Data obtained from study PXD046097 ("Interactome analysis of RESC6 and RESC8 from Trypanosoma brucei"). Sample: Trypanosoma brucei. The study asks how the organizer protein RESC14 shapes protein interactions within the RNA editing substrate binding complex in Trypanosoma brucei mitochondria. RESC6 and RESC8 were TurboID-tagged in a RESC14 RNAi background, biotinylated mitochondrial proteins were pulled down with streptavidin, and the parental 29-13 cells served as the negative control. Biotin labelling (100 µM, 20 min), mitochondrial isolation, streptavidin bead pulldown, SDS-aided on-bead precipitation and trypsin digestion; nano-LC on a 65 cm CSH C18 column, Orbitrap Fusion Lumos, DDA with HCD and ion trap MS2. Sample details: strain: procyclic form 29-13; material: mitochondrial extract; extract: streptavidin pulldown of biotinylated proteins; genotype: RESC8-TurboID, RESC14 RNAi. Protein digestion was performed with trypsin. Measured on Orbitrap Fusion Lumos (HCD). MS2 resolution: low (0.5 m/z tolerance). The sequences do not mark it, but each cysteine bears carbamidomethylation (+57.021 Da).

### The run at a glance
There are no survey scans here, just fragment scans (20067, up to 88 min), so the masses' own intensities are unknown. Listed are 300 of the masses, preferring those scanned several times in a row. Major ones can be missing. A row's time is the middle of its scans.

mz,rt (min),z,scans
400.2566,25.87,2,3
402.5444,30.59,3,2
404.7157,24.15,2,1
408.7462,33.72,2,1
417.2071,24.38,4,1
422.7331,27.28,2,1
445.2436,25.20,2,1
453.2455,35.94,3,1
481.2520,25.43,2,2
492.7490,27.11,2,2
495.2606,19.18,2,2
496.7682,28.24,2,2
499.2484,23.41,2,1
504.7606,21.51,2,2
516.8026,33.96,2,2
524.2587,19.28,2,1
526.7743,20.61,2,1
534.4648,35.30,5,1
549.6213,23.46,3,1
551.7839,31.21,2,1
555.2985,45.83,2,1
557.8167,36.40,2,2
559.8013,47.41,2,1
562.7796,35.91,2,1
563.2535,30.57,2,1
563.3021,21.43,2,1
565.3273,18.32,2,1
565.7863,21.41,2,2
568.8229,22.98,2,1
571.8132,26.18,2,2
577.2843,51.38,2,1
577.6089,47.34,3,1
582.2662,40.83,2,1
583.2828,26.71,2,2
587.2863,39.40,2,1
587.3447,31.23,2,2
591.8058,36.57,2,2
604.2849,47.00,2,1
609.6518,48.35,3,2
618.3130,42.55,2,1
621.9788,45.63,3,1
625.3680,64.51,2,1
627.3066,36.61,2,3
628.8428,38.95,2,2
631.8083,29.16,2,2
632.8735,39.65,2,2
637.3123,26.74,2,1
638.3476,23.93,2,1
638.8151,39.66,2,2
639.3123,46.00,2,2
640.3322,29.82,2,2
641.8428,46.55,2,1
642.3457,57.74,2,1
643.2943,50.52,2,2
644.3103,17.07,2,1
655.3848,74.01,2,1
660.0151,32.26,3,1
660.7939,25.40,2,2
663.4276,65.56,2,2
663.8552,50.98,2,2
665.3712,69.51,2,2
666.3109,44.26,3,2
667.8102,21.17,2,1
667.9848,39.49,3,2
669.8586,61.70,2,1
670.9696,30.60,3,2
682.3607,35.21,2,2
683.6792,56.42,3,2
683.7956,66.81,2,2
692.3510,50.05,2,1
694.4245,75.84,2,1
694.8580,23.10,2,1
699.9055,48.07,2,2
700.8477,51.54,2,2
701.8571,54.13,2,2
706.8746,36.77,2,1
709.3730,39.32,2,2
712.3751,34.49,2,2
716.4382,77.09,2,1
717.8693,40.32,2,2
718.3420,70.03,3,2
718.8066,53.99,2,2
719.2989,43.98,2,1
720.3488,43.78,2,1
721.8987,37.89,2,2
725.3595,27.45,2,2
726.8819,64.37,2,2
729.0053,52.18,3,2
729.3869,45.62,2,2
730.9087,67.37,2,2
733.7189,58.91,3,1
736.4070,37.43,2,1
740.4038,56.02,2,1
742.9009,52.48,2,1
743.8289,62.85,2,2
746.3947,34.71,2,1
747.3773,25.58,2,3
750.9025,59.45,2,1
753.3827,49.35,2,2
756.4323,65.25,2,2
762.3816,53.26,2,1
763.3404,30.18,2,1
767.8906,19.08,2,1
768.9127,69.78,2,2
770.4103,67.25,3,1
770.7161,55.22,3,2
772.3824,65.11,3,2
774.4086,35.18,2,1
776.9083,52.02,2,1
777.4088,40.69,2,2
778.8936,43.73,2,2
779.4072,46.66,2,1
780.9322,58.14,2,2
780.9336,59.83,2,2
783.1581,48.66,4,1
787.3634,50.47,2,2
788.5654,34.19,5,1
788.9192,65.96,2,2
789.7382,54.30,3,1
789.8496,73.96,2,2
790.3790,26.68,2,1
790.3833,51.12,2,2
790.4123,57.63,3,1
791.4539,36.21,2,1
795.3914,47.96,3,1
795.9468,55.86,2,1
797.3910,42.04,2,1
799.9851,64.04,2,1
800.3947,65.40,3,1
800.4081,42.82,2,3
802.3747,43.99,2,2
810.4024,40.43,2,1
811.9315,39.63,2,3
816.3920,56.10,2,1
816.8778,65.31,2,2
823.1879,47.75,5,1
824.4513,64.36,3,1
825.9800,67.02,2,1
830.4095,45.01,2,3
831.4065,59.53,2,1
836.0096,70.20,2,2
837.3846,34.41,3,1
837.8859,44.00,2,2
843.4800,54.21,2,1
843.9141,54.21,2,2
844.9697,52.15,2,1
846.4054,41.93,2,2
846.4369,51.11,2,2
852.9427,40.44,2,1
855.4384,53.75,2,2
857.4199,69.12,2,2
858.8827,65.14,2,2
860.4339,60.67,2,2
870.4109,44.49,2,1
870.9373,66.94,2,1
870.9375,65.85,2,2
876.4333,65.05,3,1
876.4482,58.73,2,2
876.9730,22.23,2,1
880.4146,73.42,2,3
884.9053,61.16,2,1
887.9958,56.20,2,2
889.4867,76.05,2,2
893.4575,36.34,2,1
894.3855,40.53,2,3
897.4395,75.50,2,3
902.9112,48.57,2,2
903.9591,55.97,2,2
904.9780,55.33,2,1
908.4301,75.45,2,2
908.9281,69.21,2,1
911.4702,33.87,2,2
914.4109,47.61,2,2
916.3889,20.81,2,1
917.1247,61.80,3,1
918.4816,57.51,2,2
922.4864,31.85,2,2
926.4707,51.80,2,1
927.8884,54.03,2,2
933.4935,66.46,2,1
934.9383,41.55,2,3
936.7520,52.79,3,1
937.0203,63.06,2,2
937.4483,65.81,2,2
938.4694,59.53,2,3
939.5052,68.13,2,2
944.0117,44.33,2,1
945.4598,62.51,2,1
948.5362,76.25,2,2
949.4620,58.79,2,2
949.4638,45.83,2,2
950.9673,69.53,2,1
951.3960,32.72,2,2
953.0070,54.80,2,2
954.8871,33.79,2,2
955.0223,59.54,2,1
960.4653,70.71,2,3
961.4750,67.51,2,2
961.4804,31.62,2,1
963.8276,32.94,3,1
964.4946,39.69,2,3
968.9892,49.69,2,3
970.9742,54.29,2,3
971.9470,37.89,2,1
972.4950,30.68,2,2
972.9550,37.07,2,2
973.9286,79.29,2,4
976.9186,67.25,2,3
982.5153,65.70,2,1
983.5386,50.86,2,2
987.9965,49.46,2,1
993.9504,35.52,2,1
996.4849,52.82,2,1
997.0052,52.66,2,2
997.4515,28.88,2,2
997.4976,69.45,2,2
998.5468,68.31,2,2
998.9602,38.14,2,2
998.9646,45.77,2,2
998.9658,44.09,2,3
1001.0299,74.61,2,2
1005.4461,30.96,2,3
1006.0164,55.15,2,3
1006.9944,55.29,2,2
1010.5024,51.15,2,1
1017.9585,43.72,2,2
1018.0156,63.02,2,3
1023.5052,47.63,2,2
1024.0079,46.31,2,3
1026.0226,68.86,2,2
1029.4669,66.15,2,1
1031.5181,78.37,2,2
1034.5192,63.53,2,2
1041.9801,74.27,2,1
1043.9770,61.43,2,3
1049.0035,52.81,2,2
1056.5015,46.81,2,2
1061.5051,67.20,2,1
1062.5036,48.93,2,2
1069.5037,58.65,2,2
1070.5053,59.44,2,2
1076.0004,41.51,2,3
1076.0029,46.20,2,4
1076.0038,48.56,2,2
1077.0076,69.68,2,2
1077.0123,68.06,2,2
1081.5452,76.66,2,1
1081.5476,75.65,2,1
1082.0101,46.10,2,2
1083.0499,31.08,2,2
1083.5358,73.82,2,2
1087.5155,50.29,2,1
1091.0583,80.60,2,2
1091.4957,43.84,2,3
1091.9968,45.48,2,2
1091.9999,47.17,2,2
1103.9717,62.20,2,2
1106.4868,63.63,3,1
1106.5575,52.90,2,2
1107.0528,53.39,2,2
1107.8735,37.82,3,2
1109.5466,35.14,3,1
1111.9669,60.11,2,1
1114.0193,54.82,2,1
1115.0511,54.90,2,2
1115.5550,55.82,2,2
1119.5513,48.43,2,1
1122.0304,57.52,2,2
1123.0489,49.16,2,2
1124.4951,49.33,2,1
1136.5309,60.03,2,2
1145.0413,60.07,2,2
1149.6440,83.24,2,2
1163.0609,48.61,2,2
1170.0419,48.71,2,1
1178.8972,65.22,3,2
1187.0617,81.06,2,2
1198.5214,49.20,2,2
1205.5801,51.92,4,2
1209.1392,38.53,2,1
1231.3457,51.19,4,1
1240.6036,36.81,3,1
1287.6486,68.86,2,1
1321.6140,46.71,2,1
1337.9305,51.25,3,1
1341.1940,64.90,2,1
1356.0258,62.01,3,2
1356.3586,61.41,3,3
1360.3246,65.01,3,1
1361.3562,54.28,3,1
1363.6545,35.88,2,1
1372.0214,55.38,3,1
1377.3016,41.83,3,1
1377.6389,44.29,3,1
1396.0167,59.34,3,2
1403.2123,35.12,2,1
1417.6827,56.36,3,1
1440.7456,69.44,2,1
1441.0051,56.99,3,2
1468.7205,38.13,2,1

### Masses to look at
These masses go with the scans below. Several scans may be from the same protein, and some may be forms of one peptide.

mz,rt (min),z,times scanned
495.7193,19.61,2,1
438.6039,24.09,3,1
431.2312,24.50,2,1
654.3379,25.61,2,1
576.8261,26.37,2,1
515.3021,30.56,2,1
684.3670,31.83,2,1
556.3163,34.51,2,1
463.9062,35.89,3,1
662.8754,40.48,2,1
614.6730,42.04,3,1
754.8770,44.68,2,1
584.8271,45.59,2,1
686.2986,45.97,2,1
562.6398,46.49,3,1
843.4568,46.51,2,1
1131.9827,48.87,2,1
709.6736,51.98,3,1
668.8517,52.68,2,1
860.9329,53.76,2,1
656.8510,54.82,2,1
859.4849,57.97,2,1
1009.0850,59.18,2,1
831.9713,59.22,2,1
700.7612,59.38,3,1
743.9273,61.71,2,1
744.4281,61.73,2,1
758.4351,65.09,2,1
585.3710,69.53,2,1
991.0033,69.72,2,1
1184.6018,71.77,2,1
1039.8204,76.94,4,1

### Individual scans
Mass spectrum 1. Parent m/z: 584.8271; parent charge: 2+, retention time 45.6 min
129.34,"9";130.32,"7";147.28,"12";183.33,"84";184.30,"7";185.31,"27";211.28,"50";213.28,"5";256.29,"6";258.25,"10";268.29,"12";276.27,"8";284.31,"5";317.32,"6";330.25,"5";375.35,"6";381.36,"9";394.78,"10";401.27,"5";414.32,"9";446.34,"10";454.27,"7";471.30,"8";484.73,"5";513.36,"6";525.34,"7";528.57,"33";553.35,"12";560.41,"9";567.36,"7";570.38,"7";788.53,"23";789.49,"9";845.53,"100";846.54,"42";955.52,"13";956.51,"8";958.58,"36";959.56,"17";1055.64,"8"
Top candidate: LPIGPMNAVEK (confidence 99%)
Identified fragments: 845.53 y8, 183.33 a2, 211.28 b2, 846.54 y8 iso1, 958.58 y9, 528.57 y10 2+, 788.53 y7, 959.56 y9 iso1, 147.28 y1, 446.34 y4, 258.25 y2-H2O, 394.78 y7 2+, 560.41 y5, 414.32 y8-H2O 2+, 789.49 y7 iso1, 129.34 y1-H2O, 381.36 b4, 276.27 y2, 1055.64 y10, 375.35 y3

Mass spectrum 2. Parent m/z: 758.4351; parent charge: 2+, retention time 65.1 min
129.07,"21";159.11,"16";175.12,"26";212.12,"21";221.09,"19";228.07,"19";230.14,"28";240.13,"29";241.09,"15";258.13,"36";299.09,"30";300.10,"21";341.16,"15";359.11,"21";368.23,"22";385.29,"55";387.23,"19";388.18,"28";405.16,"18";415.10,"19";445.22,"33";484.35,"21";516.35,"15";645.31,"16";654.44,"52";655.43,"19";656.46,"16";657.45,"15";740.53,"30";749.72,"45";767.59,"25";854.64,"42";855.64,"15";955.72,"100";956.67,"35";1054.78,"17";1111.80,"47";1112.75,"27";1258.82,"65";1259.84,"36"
Top candidate: QEFGVTSLGLVPLR (confidence 99%)
Identified fragments: 955.72 y9, 1258.82 y12, 385.29 y3, 654.44 y6, 1111.80 y11, 749.72 precursor-H2O 2+, 854.64 y8, 1259.84 y12 iso1, 258.13 b2, 956.67 y9 iso1, 445.22 b4-NH3, 240.13 b2-H2O, 230.14 a2, 388.18 b3-NH3, 1112.75 y11 iso1, 175.12 y1, 767.59 y7, 368.23 y3-NH3, 484.35 y4, 387.23 b3-H2O, 655.43 y6 iso1, 405.16 b3, 1054.78 y10, 645.31 b6-NH3, 855.64 y8 iso1

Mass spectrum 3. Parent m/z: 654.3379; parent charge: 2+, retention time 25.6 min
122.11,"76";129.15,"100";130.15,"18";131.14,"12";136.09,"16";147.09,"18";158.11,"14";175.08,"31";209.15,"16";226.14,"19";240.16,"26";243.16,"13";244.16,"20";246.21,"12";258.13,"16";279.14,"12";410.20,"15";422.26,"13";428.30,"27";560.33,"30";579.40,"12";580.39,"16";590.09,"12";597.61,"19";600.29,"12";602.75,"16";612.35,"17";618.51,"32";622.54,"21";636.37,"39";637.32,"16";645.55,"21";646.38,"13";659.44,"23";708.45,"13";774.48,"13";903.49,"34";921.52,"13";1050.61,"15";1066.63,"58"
Top candidate: EKENVQSAFQK (confidence 99%)
Identified fragments: 129.15 y1-H2O, 240.16 b2-H2O, 645.55 precursor-H2O 2+, 147.09 y1, 580.39 y5, 258.13 b2, 1050.61 y9, 422.26 y3, 921.52 y8, 708.45 y6, 590.09 y10 2+, 600.29 b5

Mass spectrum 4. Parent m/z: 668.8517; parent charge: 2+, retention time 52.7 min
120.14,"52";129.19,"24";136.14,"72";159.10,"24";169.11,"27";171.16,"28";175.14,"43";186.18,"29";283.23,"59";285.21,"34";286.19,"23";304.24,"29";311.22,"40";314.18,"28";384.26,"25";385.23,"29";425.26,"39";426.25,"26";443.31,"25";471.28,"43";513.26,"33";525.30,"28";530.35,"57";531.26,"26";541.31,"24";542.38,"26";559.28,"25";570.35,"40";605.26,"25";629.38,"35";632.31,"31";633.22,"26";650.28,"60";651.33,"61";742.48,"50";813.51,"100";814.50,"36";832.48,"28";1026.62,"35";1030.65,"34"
Top candidate: YFNVALVPEER (confidence 99%)
Identified fragments: 813.51 y7, 283.23 a2, 530.35 y4, 120.14 Imm-F, 742.48 y6, 175.14 y1, 311.22 b2, 425.26 b3, 814.50 y7 iso1, 629.38 y5, 1026.62 y9, 304.24 y2, 531.26 y4 iso1

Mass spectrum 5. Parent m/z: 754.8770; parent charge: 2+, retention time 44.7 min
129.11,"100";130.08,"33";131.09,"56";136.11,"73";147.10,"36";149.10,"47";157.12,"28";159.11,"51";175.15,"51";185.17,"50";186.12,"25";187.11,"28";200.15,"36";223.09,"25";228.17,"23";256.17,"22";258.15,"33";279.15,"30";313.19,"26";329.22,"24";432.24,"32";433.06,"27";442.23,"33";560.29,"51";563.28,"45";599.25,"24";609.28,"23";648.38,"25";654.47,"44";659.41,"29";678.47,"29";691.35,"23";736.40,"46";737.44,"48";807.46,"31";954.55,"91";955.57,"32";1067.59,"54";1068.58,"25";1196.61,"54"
Top candidate: IAQEIFEDMKER (confidence 99%)
Identified fragments: 954.55 y7, 1067.59 y8, 1196.61 y9, 175.15 y1, 185.17 b2, 563.28 y4, 442.23 b4, 955.57 y7 iso1, 432.24 y3, 807.46 y6, 678.47 y5, 157.12 y1-H2O or a2, 313.19 b3, 1068.58 y8 iso1, 599.25 y9 2+

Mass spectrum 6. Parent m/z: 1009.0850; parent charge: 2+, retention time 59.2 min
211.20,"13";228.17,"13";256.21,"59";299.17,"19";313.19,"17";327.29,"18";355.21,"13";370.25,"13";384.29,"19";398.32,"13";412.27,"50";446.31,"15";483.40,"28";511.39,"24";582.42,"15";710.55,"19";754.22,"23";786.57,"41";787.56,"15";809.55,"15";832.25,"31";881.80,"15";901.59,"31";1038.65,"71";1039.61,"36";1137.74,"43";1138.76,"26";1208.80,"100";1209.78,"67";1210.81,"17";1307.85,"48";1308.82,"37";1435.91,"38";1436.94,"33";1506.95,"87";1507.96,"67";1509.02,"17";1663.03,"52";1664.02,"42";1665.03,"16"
Top candidate: AALVGVAQVAVHDQVLSALR (confidence 99%)
Identified fragments: 1208.80 y11, 1506.95 y14, 1038.65 y9, 1209.78 y11 iso1, 1507.96 y14 iso1, 256.21 b3, 1663.03 y16, 412.27 b5, 1307.85 y12, 1137.74 y10, 1664.02 y16 iso1, 786.57 y7, 1435.91 y13, 1308.82 y12 iso1, 1039.61 y9 iso1, 1436.94 y13 iso1, 901.59 y8, 832.25 y16 2+, 483.40 a6, 1138.76 y10 iso1, 511.39 b6, 754.22 y14 2+, 710.55 b8, 384.29 a5, 327.29 a4, 582.42 b7, 881.80 y17 2+, 809.55 b9, 446.31 y4, 787.56 y7 iso1, 228.17 a3, 355.21 b4

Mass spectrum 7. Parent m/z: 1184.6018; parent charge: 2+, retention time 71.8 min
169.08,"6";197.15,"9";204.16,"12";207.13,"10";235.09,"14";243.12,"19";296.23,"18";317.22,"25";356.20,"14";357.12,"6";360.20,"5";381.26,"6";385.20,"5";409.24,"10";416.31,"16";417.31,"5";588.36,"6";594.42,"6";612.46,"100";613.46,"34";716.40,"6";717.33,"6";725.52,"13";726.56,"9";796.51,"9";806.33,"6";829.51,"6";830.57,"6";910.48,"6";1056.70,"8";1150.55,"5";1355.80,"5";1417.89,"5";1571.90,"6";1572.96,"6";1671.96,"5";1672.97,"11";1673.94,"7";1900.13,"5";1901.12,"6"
Top candidate: AYVDTDGTQNCSFLAIPVVLGK (confidence 90%)
Identified fragments: 612.46 y6, 613.46 y6 iso1, 317.22 y3, 416.31 y4, 235.09 b2, 725.52 y7, 204.16 y2, 207.13 a2, 796.51 y8, 1056.70 y10, 806.33 b8-NH3, 594.42 y6-H2O, 1417.89 y13, 417.31 y4 iso1

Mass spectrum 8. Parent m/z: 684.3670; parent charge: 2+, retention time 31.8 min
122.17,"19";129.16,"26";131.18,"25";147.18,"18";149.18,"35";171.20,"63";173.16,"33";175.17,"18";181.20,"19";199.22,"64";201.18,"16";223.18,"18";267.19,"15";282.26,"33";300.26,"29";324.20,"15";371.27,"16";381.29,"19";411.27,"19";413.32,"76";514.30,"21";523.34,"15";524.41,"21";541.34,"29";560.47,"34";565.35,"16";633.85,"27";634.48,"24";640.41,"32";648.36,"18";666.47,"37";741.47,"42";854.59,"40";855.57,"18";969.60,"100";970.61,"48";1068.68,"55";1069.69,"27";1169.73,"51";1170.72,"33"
Top candidate: TPTVDLTVQHEK (confidence 99%)
Identified fragments: 969.60 y8, 413.32 y3, 199.22 b2, 171.20 a2, 1068.68 y9, 1169.73 y10, 970.61 y8 iso1, 741.47 y6, 854.59 y7, 1170.72 y10 iso1, 282.26 b3-H2O, 640.41 y5, 300.26 b3, 541.34 y4, 633.85 y11 2+, 1069.69 y9 iso1, 129.16 y1-H2O, 524.41 y4-NH3, 514.30 b5, 381.29 b4-H2O, 181.20 b2-H2O, 147.18 y1, 855.57 y7 iso1, 371.27 y6 2+ or a4, 523.34 y4-H2O

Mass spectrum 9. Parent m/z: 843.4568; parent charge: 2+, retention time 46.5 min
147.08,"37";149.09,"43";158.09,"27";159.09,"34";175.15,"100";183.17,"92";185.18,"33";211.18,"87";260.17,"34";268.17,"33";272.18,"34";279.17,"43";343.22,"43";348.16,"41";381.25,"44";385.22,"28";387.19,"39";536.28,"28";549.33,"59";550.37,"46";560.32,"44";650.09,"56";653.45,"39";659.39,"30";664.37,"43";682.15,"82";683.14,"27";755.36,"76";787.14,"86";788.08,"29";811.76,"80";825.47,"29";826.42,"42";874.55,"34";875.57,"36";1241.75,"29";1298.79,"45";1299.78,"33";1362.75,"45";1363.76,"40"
Relative to scan 1, the neutral mass is about 517.26 Da heavier. Shared peaks include scan 1's b2, b4 and y1. Shifted by that mass, divided by the ion's charge: that scan's y7 2+ to 653.45 (y11 2+ here), y8 to 1362.75 (y12 here), y10 2+ to 787.14 (y14 2+ here).
Top candidate: LPIGPMNAVEKEM[Oxidation]LK (confidence 99%)
Identified fragments: 183.17 a2, 211.18 b2, 787.14 y14 2+, 682.15 y12 2+, 1362.75 y12, 381.25 b4, 664.37 y5, 1363.76 y12 iso1, 653.45 y11 2+, 147.08 y1, 260.17 y2, 536.28 y4

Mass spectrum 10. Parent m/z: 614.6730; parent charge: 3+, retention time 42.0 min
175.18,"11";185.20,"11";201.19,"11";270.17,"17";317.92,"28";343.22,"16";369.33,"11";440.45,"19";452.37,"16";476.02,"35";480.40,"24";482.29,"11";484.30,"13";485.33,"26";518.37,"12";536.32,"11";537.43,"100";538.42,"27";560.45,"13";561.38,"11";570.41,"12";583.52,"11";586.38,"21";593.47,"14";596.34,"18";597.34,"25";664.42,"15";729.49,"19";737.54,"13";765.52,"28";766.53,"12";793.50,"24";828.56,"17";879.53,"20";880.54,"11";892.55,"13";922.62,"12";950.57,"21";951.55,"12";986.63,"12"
Relative to scan 9, the neutral mass is about 156.10 Da heavier. The peaks in common include scan 9's y4 and y5. Moved by the same mass: that scan's b4 to 537.43 (b5 here).
Top candidate: RLPIGPMNAVEKEM[Oxidation]LK (confidence 99%)
Identified fragments: 537.43 b5, 476.02 b9 2+, 317.92 b6 2+, 765.52 b7, 538.42 b5 iso1, 480.40 b4, 793.50 y6, 950.57 b9, 879.53 b8, 440.45 b8 2+, 270.17 b2, 452.37 a4, 664.42 y5, 892.55 y7, 737.54 a7, 518.37 y4-H2O, 951.55 b9 iso1, 766.53 b7 iso1, 880.54 b8 iso1, 536.32 y4, 482.29 y8 2+

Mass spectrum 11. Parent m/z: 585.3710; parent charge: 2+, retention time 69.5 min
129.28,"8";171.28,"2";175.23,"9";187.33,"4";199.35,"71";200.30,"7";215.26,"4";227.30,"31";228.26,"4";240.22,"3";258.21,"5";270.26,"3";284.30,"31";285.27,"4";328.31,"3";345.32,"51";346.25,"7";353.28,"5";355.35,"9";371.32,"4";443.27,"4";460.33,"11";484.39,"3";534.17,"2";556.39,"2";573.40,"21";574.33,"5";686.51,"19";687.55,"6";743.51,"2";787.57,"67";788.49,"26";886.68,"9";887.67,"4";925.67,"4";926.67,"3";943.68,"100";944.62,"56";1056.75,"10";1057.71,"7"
Top candidate: LLGVTLLDGLR (confidence 99%)
Identified fragments: 943.68 y9, 199.35 a2, 787.57 y7, 944.62 y9 iso1, 345.32 y3, 227.30 b2, 284.30 b3, 788.49 y7 iso1, 573.40 y5, 686.51 y6, 460.33 y4, 1056.75 y10, 175.23 y1, 355.35 a4, 886.68 y8, 1057.71 y10 iso1, 687.55 y6 iso1, 574.33 y5 iso1, 887.67 y8 iso1, 925.67 y9-H2O, 443.27 y4-NH3, 328.31 y3-NH3, 270.26 y2-H2O, 484.39 b5, 556.39 y5-NH3

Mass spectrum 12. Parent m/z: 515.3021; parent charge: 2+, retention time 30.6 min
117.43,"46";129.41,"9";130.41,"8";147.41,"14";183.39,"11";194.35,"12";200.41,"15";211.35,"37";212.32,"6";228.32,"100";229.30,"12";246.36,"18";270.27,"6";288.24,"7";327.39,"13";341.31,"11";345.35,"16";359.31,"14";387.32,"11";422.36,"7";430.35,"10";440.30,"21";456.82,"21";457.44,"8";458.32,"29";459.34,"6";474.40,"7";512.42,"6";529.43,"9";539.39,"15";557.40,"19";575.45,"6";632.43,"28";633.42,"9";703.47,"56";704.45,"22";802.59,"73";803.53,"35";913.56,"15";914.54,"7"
Top candidate: VQVAGTEVVK (confidence 99%)
Identified fragments: 228.32 b2, 802.59 y8, 703.47 y7, 211.35 b2-NH3, 803.53 y8 iso1, 632.43 y6, 704.45 y7 iso1, 557.40 y5-H2O, 246.36 y2, 345.35 y3, 539.39 b6-NH3, 200.41 a2, 913.56 y9-NH3, 147.41 y1, 327.39 b3 or y3-H2O, 633.42 y6 iso1, 474.40 y4, 288.24 y5 2+, 914.54 y9-NH3 iso1, 575.45 y5

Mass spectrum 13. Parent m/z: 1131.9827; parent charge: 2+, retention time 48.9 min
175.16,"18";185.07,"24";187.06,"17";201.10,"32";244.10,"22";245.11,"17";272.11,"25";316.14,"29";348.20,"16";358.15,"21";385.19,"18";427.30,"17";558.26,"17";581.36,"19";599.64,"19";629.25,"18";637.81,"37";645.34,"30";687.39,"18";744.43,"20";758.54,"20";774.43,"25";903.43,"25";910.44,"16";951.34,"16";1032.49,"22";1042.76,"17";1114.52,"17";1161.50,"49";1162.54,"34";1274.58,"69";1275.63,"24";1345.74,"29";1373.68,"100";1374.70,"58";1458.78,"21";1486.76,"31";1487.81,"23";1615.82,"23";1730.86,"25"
Top candidate: RDGSNDEEEELVLEDAEAEN (confidence 99%)
Identified fragments: 1373.68 b12, 1274.58 b11, 1374.70 b12 iso1, 1161.50 b10, 637.81 b11 2+, 1162.54 b10 iso1, 1486.76 b13, 645.34 b6, 316.14 y3-NH3, 903.43 b8, 272.11 b2, 774.43 b7, 1730.86 b15, 1275.63 b11 iso1, 1615.82 b14, 1487.81 b13 iso1, 1032.49 b9, 244.10 y2-H2O or a2, 1458.78 a13, 581.36 b10 2+, 687.39 b12 2+

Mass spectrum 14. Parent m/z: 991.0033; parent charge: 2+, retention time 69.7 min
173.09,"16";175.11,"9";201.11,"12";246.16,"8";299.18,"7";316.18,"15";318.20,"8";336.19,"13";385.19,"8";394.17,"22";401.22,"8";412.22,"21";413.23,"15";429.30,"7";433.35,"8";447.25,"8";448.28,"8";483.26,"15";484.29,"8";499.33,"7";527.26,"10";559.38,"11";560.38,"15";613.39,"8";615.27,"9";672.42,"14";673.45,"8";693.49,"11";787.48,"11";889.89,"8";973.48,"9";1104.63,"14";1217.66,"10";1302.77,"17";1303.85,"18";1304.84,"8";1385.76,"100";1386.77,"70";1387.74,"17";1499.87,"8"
Top candidate: FTYALPALDSDDIAALER (confidence 99%)
Identified fragments: 1385.76 y13, 1386.77 y13 iso1, 394.17 b3-H2O, 412.22 b3, 483.26 b4, 672.42 y6, 1104.63 y10, 693.49 b6, 559.38 y5, 787.48 y7, 1217.66 y11, 175.11 y1, 673.45 y6 iso1

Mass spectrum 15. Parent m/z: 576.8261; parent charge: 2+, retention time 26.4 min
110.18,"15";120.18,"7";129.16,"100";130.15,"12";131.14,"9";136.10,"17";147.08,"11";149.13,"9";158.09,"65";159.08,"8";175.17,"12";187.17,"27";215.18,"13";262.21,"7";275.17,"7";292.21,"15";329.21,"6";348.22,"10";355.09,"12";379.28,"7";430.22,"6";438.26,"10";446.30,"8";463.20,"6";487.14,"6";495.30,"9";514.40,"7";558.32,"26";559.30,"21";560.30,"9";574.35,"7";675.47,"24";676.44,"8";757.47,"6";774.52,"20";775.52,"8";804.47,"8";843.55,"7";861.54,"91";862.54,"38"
Top candidate: YKSVTQTIGR (confidence 99%)
Identified fragments: 861.54 y8, 158.09 y1-NH3, 862.54 y8 iso1, 675.47 y6, 774.52 y7, 292.21 b2, 215.18 y2-NH3, 175.17 y1, 495.30 y9 2+, 676.44 y6 iso1, 775.52 y7 iso1, 446.30 y4, 574.35 y5, 275.17 b2-NH3, 379.28 b3, 843.55 y8-H2O, 329.21 y6-H2O 2+, 757.47 y7-NH3

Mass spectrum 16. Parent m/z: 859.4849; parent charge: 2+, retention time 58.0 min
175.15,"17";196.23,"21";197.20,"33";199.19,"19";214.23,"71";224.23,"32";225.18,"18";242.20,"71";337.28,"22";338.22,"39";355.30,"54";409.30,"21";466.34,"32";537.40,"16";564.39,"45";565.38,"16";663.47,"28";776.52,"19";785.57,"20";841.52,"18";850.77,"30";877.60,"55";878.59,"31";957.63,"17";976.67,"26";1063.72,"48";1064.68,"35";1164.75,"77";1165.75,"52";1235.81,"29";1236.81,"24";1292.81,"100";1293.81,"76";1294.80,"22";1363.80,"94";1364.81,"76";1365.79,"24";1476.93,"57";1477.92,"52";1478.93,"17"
Top candidate: QLLAGATSVTLVGQGFR (confidence 99%)
Identified fragments: 1292.81 y13, 1363.80 y14, 1164.75 y11, 1364.81 y14 iso1, 1293.81 y13 iso1, 242.20 b2, 214.23 a2, 1476.93 y15, 877.60 y8, 355.30 b3, 1165.75 y11 iso1, 1477.92 y15 iso1, 1063.72 y10, 564.39 y5, 338.22 b3-NH3, 1064.68 y10 iso1, 466.34 b5-NH3, 224.23 b2-H2O, 878.59 y8 iso1, 850.77 precursor-H2O 2+, 1235.81 y12, 663.47 y6, 976.67 y9, 1236.81 y12 iso1, 337.28 b3-H2O, 409.30 b4-NH3, 776.52 y7, 841.52 b9, 175.15 y1, 565.38 y5 iso1, 537.40 b6-NH3

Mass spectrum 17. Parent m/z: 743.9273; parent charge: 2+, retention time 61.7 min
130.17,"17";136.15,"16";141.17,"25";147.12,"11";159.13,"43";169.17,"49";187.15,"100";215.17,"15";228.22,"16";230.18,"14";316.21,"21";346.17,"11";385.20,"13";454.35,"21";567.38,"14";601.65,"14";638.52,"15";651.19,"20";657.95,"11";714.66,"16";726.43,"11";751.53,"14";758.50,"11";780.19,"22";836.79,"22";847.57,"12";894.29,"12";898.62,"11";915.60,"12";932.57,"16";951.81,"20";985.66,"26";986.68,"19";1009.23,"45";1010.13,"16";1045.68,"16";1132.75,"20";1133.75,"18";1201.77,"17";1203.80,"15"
Top candidate: SVPAFSFLAIHVAK (confidence 99%)
Identified fragments: 187.15 b2, 169.17 b2-H2O, 159.13 a2, 985.66 y9, 454.35 y4, 651.19 y12 2+, 1132.75 y10, 986.68 y9 iso1, 130.17 y1-NH3, 638.52 y6, 1203.80 y11, 567.38 y5, 751.53 y7, 898.62 y8, 147.12 y1

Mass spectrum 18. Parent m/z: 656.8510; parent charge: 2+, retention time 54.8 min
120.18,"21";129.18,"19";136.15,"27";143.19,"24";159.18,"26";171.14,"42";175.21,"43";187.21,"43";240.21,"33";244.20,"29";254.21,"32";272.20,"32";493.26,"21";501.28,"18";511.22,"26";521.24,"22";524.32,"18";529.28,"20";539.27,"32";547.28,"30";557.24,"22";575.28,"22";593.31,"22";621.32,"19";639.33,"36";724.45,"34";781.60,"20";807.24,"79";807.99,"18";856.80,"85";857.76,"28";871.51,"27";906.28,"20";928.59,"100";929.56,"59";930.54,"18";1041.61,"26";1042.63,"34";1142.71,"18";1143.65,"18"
Top candidate: VATLGFSLYGER (confidence 99%)
Identified fragments: 928.59 y8, 929.56 y8 iso1, 175.21 y1, 171.14 b2, 724.45 y6, 272.20 b3, 254.21 b3-H2O, 244.20 a3, 871.51 y7, 136.15 Imm-Y, 1041.61 y9, 143.19 a2, 120.18 Imm-F, 1142.71 y10, 524.32 y4

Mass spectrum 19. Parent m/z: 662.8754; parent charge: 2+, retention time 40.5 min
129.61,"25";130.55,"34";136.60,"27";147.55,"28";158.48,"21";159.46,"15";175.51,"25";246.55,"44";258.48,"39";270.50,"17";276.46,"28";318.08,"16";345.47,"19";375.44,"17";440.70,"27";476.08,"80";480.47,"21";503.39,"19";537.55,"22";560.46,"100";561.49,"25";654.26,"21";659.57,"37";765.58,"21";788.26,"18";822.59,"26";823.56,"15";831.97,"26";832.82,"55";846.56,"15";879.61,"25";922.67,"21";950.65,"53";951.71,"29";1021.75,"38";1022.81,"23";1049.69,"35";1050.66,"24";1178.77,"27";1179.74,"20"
Compared with scan 1, this peptide measures about 156.10 Da heavier. Recurring here: that scan's y2, y3 and y5. Shifted by that mass: scan 1's b4 to 537.55 (b5 here).
Top candidate: RLPIGPMNAVEK (confidence 99%)
Identified fragments: 560.46 y5, 476.08 b9 2+, 950.65 b9, 1021.75 a10, 1049.69 b10, 951.71 b9 iso1, 276.46 y2, 1178.77 b11, 561.49 y5 iso1, 879.61 b8, 1050.66 b10 iso1, 537.55 b5, 765.58 b7, 922.67 a9, 480.47 b4, 654.26 precursor-H2O 2+, 1179.74 b11 iso1, 270.50 b2, 375.44 y3

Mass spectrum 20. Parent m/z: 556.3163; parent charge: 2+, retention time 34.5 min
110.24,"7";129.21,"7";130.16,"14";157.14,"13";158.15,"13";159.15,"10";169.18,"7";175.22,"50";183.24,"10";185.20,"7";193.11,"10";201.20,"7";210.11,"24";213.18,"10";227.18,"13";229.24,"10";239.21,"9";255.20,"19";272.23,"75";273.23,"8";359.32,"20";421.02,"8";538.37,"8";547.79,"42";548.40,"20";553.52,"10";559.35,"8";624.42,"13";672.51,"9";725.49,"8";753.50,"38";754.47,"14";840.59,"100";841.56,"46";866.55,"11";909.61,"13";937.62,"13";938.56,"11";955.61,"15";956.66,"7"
Top candidate: RDPALAELAR (confidence 99%)
Identified fragments: 840.59 y8, 272.23 b2, 175.22 y1, 841.56 y8 iso1, 547.79 precursor-H2O 2+, 753.50 b7, 359.32 y3, 255.20 b2-NH3, 955.61 y9, 754.47 b7 iso1, 158.15 y1-NH3, 624.42 b6, 909.61 a9, 157.14 y1-H2O, 937.62 b9, 866.55 b8, 553.52 b5, 229.24 y2-NH3, 672.51 y6, 725.49 y7-H2O or a7, 559.35 y5, 421.02 y8 2+, 956.66 y9 iso1, 129.21 a1

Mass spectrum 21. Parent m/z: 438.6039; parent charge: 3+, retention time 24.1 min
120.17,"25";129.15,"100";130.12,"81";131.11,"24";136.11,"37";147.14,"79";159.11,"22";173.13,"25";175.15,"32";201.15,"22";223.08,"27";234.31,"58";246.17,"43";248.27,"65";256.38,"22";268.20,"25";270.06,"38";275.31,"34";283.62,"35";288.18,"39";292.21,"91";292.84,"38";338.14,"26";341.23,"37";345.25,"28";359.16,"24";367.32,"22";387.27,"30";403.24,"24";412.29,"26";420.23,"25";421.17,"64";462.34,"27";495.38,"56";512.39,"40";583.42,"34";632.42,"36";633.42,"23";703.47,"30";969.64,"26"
Relative to scan 12, this peptide measures about 284.20 Da heavier. Recurring here: that scan's y1, y2, y3, y5 2+, y6 and y7. Shifted by that mass: that scan's b2 to 512.39 (b4 here).
Top candidate: KRVQVAGTEVVK (confidence 99%)
Identified fragments: 129.15 y1-H2O, 147.14 y1, 421.17 b8 2+, 495.38 b4-NH3, 246.17 y2, 512.39 b4, 288.18 y5 2+, 632.42 y6, 703.47 y7, 345.25 y3, 969.64 b9, 173.13 y3 2+, 268.20 b2-NH3, 367.32 b3-NH3

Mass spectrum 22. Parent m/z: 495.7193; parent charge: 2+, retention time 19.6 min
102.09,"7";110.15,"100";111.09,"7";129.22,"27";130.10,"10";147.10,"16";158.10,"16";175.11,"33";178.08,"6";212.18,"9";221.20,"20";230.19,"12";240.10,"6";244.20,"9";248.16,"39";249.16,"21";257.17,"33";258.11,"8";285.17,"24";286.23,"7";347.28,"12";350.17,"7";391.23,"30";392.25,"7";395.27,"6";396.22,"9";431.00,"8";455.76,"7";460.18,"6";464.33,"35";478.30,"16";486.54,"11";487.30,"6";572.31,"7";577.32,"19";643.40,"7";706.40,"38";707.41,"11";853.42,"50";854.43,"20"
Top candidate: HFEADSER (confidence 99%)
Identified fragments: 853.42 y7, 706.40 y6, 175.11 y1, 257.17 a2, 391.23 y3, 285.17 b2, 854.43 y7 iso1, 577.32 y5, 158.10 y1-NH3, 707.41 y6 iso1, 396.22 b3-H2O, 572.31 a5, 392.25 y3 iso1

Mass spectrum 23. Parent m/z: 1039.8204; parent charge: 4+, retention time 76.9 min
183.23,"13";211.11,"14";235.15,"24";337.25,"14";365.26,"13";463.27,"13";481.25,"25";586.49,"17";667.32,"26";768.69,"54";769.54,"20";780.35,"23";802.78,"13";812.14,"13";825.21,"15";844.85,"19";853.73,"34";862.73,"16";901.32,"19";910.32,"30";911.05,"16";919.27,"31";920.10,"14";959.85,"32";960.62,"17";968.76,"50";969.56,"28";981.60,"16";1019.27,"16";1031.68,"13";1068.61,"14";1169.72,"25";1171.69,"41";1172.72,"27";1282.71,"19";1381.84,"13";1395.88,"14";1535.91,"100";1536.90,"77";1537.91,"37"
Top candidate: HPLAVASVPVVGGHSDVTIVPLFSQLPGPLPEEGELTQIR (confidence 60%)
Identified fragments: 1535.91 y14, 1536.90 y14 iso1, 768.69 y14 2+, 968.76 b20 2+, 1171.69 y10, 959.85 b20-H2O 2+, 919.27 b19 2+, 1172.72 y10 iso1, 235.15 b2, 586.49 y10 2+, 862.73 b18 2+, 825.21 y15 2+, 1381.84 y12, 812.14 b17 2+

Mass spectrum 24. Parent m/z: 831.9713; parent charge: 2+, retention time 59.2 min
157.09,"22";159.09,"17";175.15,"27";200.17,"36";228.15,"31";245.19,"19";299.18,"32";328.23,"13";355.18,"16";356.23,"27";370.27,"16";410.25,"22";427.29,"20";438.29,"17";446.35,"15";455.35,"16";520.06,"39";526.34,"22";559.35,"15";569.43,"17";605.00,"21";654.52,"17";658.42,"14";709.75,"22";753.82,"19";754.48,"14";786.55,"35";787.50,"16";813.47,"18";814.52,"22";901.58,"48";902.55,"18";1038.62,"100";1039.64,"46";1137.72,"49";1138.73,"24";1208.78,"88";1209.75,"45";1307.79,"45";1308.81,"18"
Compared with scan 6, the neutral mass is about 354.23 Da lighter. Recurring here: that scan's y4, y7, y8, y9, y10, y11, y12 and y14 2+. Moved by the same mass: that scan's b6 to 157.09 (b2 here), b7 to 228.15 (b3 here), b8 to 356.23 (b4 here), b9 to 455.35 (b5 here).
Top candidate: GVAQVAVHDQVLSALR (confidence 99%)
Identified fragments: 1038.62 y9, 1208.78 y11, 1137.72 y10, 901.58 y8, 1039.64 y9 iso1, 1307.79 y12, 1209.75 y11 iso1, 520.06 y9 2+, 200.17 a3, 786.55 y7, 228.15 b3, 356.23 b4, 175.15 y1, 1138.73 y10 iso1, 157.09 b2, 526.34 b6, 605.00 y11 2+, 427.29 a5, 753.82 y14 2+, 1308.81 y12 iso1, 902.55 y8 iso1, 438.29 b5-NH3, 569.43 y10 2+, 654.52 y12 2+, 787.50 y7 iso1, 455.35 b5, 559.35 y5, 446.35 y4, 658.42 y6, 328.23 a4

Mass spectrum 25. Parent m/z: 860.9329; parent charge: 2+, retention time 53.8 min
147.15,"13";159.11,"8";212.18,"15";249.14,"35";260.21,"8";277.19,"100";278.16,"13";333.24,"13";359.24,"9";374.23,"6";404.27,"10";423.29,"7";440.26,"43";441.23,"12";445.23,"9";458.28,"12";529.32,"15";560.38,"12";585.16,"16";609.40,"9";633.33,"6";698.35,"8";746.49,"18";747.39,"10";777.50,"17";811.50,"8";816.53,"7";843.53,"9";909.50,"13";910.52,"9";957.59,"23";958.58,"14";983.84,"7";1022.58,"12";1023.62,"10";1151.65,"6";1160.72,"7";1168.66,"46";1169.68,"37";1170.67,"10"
Top candidate: FEYLPNPNHWYIK (confidence 99%)
Identified fragments: 277.19 b2, 1168.66 y9, 440.26 b3, 1169.68 y9 iso1, 249.14 a2, 957.59 y7, 746.49 y5, 585.16 y9 2+, 958.58 y7 iso1, 147.15 y1, 441.23 b3 iso1, 609.40 y4, 843.53 b7-H2O or y6-NH3, 159.11 Imm-W, 260.21 y2, 423.29 y3, 1151.65 y9-NH3, 633.33 b5-NH3

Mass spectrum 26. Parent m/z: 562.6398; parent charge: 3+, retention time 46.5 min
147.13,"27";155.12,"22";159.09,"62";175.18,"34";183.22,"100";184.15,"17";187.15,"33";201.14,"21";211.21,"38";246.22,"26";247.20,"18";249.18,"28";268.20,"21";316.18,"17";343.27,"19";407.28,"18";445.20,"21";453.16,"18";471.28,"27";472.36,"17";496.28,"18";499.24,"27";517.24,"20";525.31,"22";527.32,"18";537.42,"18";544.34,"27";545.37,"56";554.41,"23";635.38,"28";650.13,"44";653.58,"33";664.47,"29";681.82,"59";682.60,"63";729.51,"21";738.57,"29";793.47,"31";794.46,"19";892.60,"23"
The same neutral mass as scan 9, in a different charge state and at about the same time. Recurring here: scan 9's b2, y1, y5, y11 2+ and y12 2+.
Top candidate: LPIGPMNAVEKEM[Oxidation]LK (confidence 99%)
Identified fragments: 183.22 a2, 681.82 y12 2+, 211.21 b2, 653.58 y11 2+, 793.47 y6, 738.57 y13 2+, 664.47 y5, 147.13 y1, 892.60 y7, 525.31 y14 3+, 729.51 y13-H2O 2+, 407.28 y3

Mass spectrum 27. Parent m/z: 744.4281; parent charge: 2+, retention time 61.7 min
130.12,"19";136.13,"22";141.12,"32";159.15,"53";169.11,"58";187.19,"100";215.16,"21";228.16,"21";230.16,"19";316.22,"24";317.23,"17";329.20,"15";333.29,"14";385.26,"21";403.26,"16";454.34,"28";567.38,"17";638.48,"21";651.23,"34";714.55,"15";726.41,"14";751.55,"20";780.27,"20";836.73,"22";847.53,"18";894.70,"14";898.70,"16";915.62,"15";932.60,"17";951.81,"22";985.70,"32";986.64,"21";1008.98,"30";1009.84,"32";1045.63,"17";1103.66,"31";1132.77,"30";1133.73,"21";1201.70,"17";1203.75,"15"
Top candidate: SVPAFSFLAIHVAK picked at isotope +1 (confidence 99%)
Identified fragments: 187.19 b2, 169.11 b2-H2O, 159.15 a2, 651.23 y12 2+, 985.70 y9, 1132.77 y10, 454.34 y4, 986.64 y9 iso1, 638.48 y6, 1133.73 y10 iso1, 751.55 y7, 130.12 y1-NH3, 567.38 y5, 898.70 y8, 1203.75 y11

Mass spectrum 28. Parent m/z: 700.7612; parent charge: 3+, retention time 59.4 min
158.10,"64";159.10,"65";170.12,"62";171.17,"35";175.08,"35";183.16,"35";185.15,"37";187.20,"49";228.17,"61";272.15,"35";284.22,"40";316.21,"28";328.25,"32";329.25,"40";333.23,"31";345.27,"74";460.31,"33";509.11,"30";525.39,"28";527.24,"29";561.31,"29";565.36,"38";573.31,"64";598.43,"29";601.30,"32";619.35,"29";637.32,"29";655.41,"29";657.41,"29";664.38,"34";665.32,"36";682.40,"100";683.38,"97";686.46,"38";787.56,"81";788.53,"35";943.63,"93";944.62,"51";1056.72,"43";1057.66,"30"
Relative to scan 11, the neutral mass is about 930.53 Da heavier. The peaks in common include scan 11's y1, y3, y4, y5, y6, y7, y9 and y10.
Top candidate: LGIYNKNKLLGVTLLDGLR (confidence 99%)
Identified fragments: 943.63 y9, 787.56 y7, 345.27 y3, 573.31 y5, 944.62 y9 iso1, 1056.72 y10, 284.22 b3, 686.46 y6, 788.53 y7 iso1, 175.08 y1, 460.31 y4, 1057.66 y10 iso1, 657.41 b12 2+, 561.31 b5

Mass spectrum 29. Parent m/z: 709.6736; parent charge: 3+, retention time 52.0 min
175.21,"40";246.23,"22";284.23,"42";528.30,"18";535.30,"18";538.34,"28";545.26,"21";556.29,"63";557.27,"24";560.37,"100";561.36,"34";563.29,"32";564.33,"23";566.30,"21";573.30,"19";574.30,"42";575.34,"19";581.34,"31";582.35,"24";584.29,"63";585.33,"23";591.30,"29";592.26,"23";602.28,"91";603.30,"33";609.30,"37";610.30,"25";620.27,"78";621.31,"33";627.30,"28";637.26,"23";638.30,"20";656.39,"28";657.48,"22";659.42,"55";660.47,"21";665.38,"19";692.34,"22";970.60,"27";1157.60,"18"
Top candidate: not identified

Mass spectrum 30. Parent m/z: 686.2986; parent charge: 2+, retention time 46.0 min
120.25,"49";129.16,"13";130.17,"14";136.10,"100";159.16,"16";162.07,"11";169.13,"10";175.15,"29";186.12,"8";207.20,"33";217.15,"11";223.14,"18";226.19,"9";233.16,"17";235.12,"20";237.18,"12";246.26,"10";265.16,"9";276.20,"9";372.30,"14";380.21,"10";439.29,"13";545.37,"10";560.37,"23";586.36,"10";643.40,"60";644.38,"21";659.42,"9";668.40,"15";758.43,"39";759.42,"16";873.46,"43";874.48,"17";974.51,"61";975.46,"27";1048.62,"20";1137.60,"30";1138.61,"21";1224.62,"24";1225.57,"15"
Top candidate: FSYTDDGFYTR (confidence 99%)
Identified fragments: 136.10 Imm-Y, 974.51 y8, 643.40 y5, 873.46 y7, 758.43 y6, 207.20 a2, 1137.60 y9, 175.15 y1, 975.46 y8 iso1, 1224.62 y10, 560.37 y9-H2O 2+, 644.38 y5 iso1, 1138.61 y9 iso1, 235.12 b2, 874.48 y7 iso1, 759.42 y6 iso1, 1225.57 y10 iso1, 439.29 y3, 217.15 b2-H2O, 380.21 b3-H2O, 586.36 y4, 276.20 y2

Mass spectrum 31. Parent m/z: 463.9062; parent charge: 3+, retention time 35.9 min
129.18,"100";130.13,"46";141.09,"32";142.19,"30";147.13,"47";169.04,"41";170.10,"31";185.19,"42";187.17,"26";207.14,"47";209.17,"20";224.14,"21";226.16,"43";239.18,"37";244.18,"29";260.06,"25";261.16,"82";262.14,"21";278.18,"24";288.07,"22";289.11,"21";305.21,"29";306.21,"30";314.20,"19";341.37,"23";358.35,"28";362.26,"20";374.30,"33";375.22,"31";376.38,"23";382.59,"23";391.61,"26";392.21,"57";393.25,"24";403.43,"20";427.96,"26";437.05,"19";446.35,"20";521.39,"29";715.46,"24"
Top candidate: EGTETHTLFLNK (confidence 99%)
Identified fragments: 129.18 y1-H2O, 261.16 y2, 147.13 y1, 374.30 y3, 244.18 y2-NH3, 521.39 y4, 187.17 b2, 427.96 y7-H2O 2+, 288.07 b3, 437.05 y7 2+

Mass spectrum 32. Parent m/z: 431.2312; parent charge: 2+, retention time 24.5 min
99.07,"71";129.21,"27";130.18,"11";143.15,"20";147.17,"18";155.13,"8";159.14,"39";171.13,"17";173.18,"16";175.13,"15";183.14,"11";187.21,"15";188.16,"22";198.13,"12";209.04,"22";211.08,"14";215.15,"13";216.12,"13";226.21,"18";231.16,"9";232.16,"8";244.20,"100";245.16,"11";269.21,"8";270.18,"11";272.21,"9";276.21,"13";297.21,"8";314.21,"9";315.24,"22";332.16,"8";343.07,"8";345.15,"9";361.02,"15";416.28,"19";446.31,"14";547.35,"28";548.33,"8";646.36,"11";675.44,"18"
Top candidate: NTVMTAPK (confidence 99%)
Identified fragments: 244.20 y2, 547.35 y5 or b5, 129.21 y1-H2O, 188.16 a2, 315.24 b3 or y3, 416.28 y4, 226.21 y2-H2O, 147.17 y1, 446.31 b4, 216.12 b2, 198.13 b2-H2O, 646.36 y6

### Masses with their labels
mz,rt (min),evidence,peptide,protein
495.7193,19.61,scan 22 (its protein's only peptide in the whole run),HFEADSER,PGI (rests on one peptide)
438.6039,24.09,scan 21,KRVQVAGTEVVK,malate dehydrogenase (Q387X2)
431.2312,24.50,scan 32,NTVMTAPK,"Mitochondrial carrier protein, putative (Q388W2)"
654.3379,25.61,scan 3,EKENVQSAFQK,Tb08.4A8.220
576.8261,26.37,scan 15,YKSVTQTIGR,"Mitochondrial carrier protein, putative (Q388W2)"
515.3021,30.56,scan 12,VQVAGTEVVK,malate dehydrogenase (Q387X2)
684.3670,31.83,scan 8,TPTVDLTVQHEK,"40S ribosomal proteins S11, putative (Q38CI4)"
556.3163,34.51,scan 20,RDPALAELAR,malate dehydrogenase (Q387X2)
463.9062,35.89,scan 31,EGTETHTLFLNK,Paraflagellar rod component (Q389K9)
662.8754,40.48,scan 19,RLPIGPMNAVEK,malate dehydrogenase (Q387X2)
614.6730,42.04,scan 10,RLPIGPMNAVEKEM[Oxidation]LK,malate dehydrogenase (Q387X2)
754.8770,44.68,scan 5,IAQEIFEDMKER,Tb08.4A8.220
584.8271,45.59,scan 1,LPIGPMNAVEK,malate dehydrogenase (Q387X2)
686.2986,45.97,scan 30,FSYTDDGFYTR,60Kd inner membrane protein (Q38DZ8)
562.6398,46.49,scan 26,LPIGPMNAVEKEM[Oxidation]LK,malate dehydrogenase (Q387X2)
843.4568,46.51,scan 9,LPIGPMNAVEKEM[Oxidation]LK,malate dehydrogenase (Q387X2)
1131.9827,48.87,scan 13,RDGSNDEEEELVLEDAEAEN,Tb08.26A17.330
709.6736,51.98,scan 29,unknown,-
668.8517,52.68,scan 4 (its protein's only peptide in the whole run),YFNVALVPEER,Tb04.29M18.310 (rests on one peptide)
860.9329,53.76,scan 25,FEYLPNPNHWYIK,Paraflagellar rod component (Q389K9)
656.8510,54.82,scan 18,VATLGFSLYGER,60Kd inner membrane protein (Q38DZ8)
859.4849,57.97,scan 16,QLLAGATSVTLVGQGFR,Tb08.26A17.330
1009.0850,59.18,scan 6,AALVGVAQVAVHDQVLSALR,"Mitochondrial carrier protein, putative (Q388W2)"
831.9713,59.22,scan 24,GVAQVAVHDQVLSALR,"Mitochondrial carrier protein, putative (Q388W2)"
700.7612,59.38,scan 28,LGIYNKNKLLGVTLLDGLR,malate dehydrogenase (Q387X2)
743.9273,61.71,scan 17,SVPAFSFLAIHVAK,Uncharacterized protein (Q38DQ3)
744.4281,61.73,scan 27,SVPAFSFLAIHVAK picked at isotope +1,Uncharacterized protein (Q38DQ3)
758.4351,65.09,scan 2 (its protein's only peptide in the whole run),QEFGVTSLGLVPLR,adenylate cyclase (Q382G3) (rests on one peptide)
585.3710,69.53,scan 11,LLGVTLLDGLR,malate dehydrogenase (Q387X2)
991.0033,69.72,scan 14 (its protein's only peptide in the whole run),FTYALPALDSDDIAALER,Alternative oxidase (Q38A00) (rests on one peptide)
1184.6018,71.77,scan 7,AYVDTDGTQNCSFLAIPVVLGK,malate dehydrogenase (Q387X2)
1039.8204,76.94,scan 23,HPLAVASVPVVGGHSDVTIVPLFSQLPGPLPEEGELTQIR (uncertain),"malate dehydrogenase (Q387X2), if the peptide is right"

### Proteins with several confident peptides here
- Scans 1, 7, 9, 10, 11, 12, 19, 20, 21, 26 and 28: 10 peptides of malate dehydrogenase (Tb10.61.0980, Q387X2). These scans cover residues 68-77, 144-162, 212-223, 260-281 and 287-302 of its 323 residues. Scan 23 may belong here too.
- Scans 3 and 5: 2 peptides of Small GTP-binding protein Rab1 (Tb08.4A8.220, D6XLJ6). These scans cover residues 161-183 of its 218 residues.
- Scans 6, 15, 24 and 32: 4 peptides of Mitochondrial carrier protein, putative (Tb10.389.0690, Q388W2). These scans cover residues 41-48, 170-189 and 244-253 of its 304 residues.
- Scans 13 and 16: 2 peptides of Uncharacterized protein (Tb08.26A17.330, Q57XE3). These scans cover residues 69-85 and 265-284 of its 284 residues.
- Scans 18 and 30: 2 peptides of 60Kd inner membrane protein (Tb09.211.1580, Q38DZ8). These scans cover residues 93-104 and 300-310 of its 424 residues.
- Scans 25 and 31: 2 peptides of Paraflagellar rod component (Tb10.26.0680, Q389K9). These scans cover residues 51-63 and 109-120 of its 126 residues.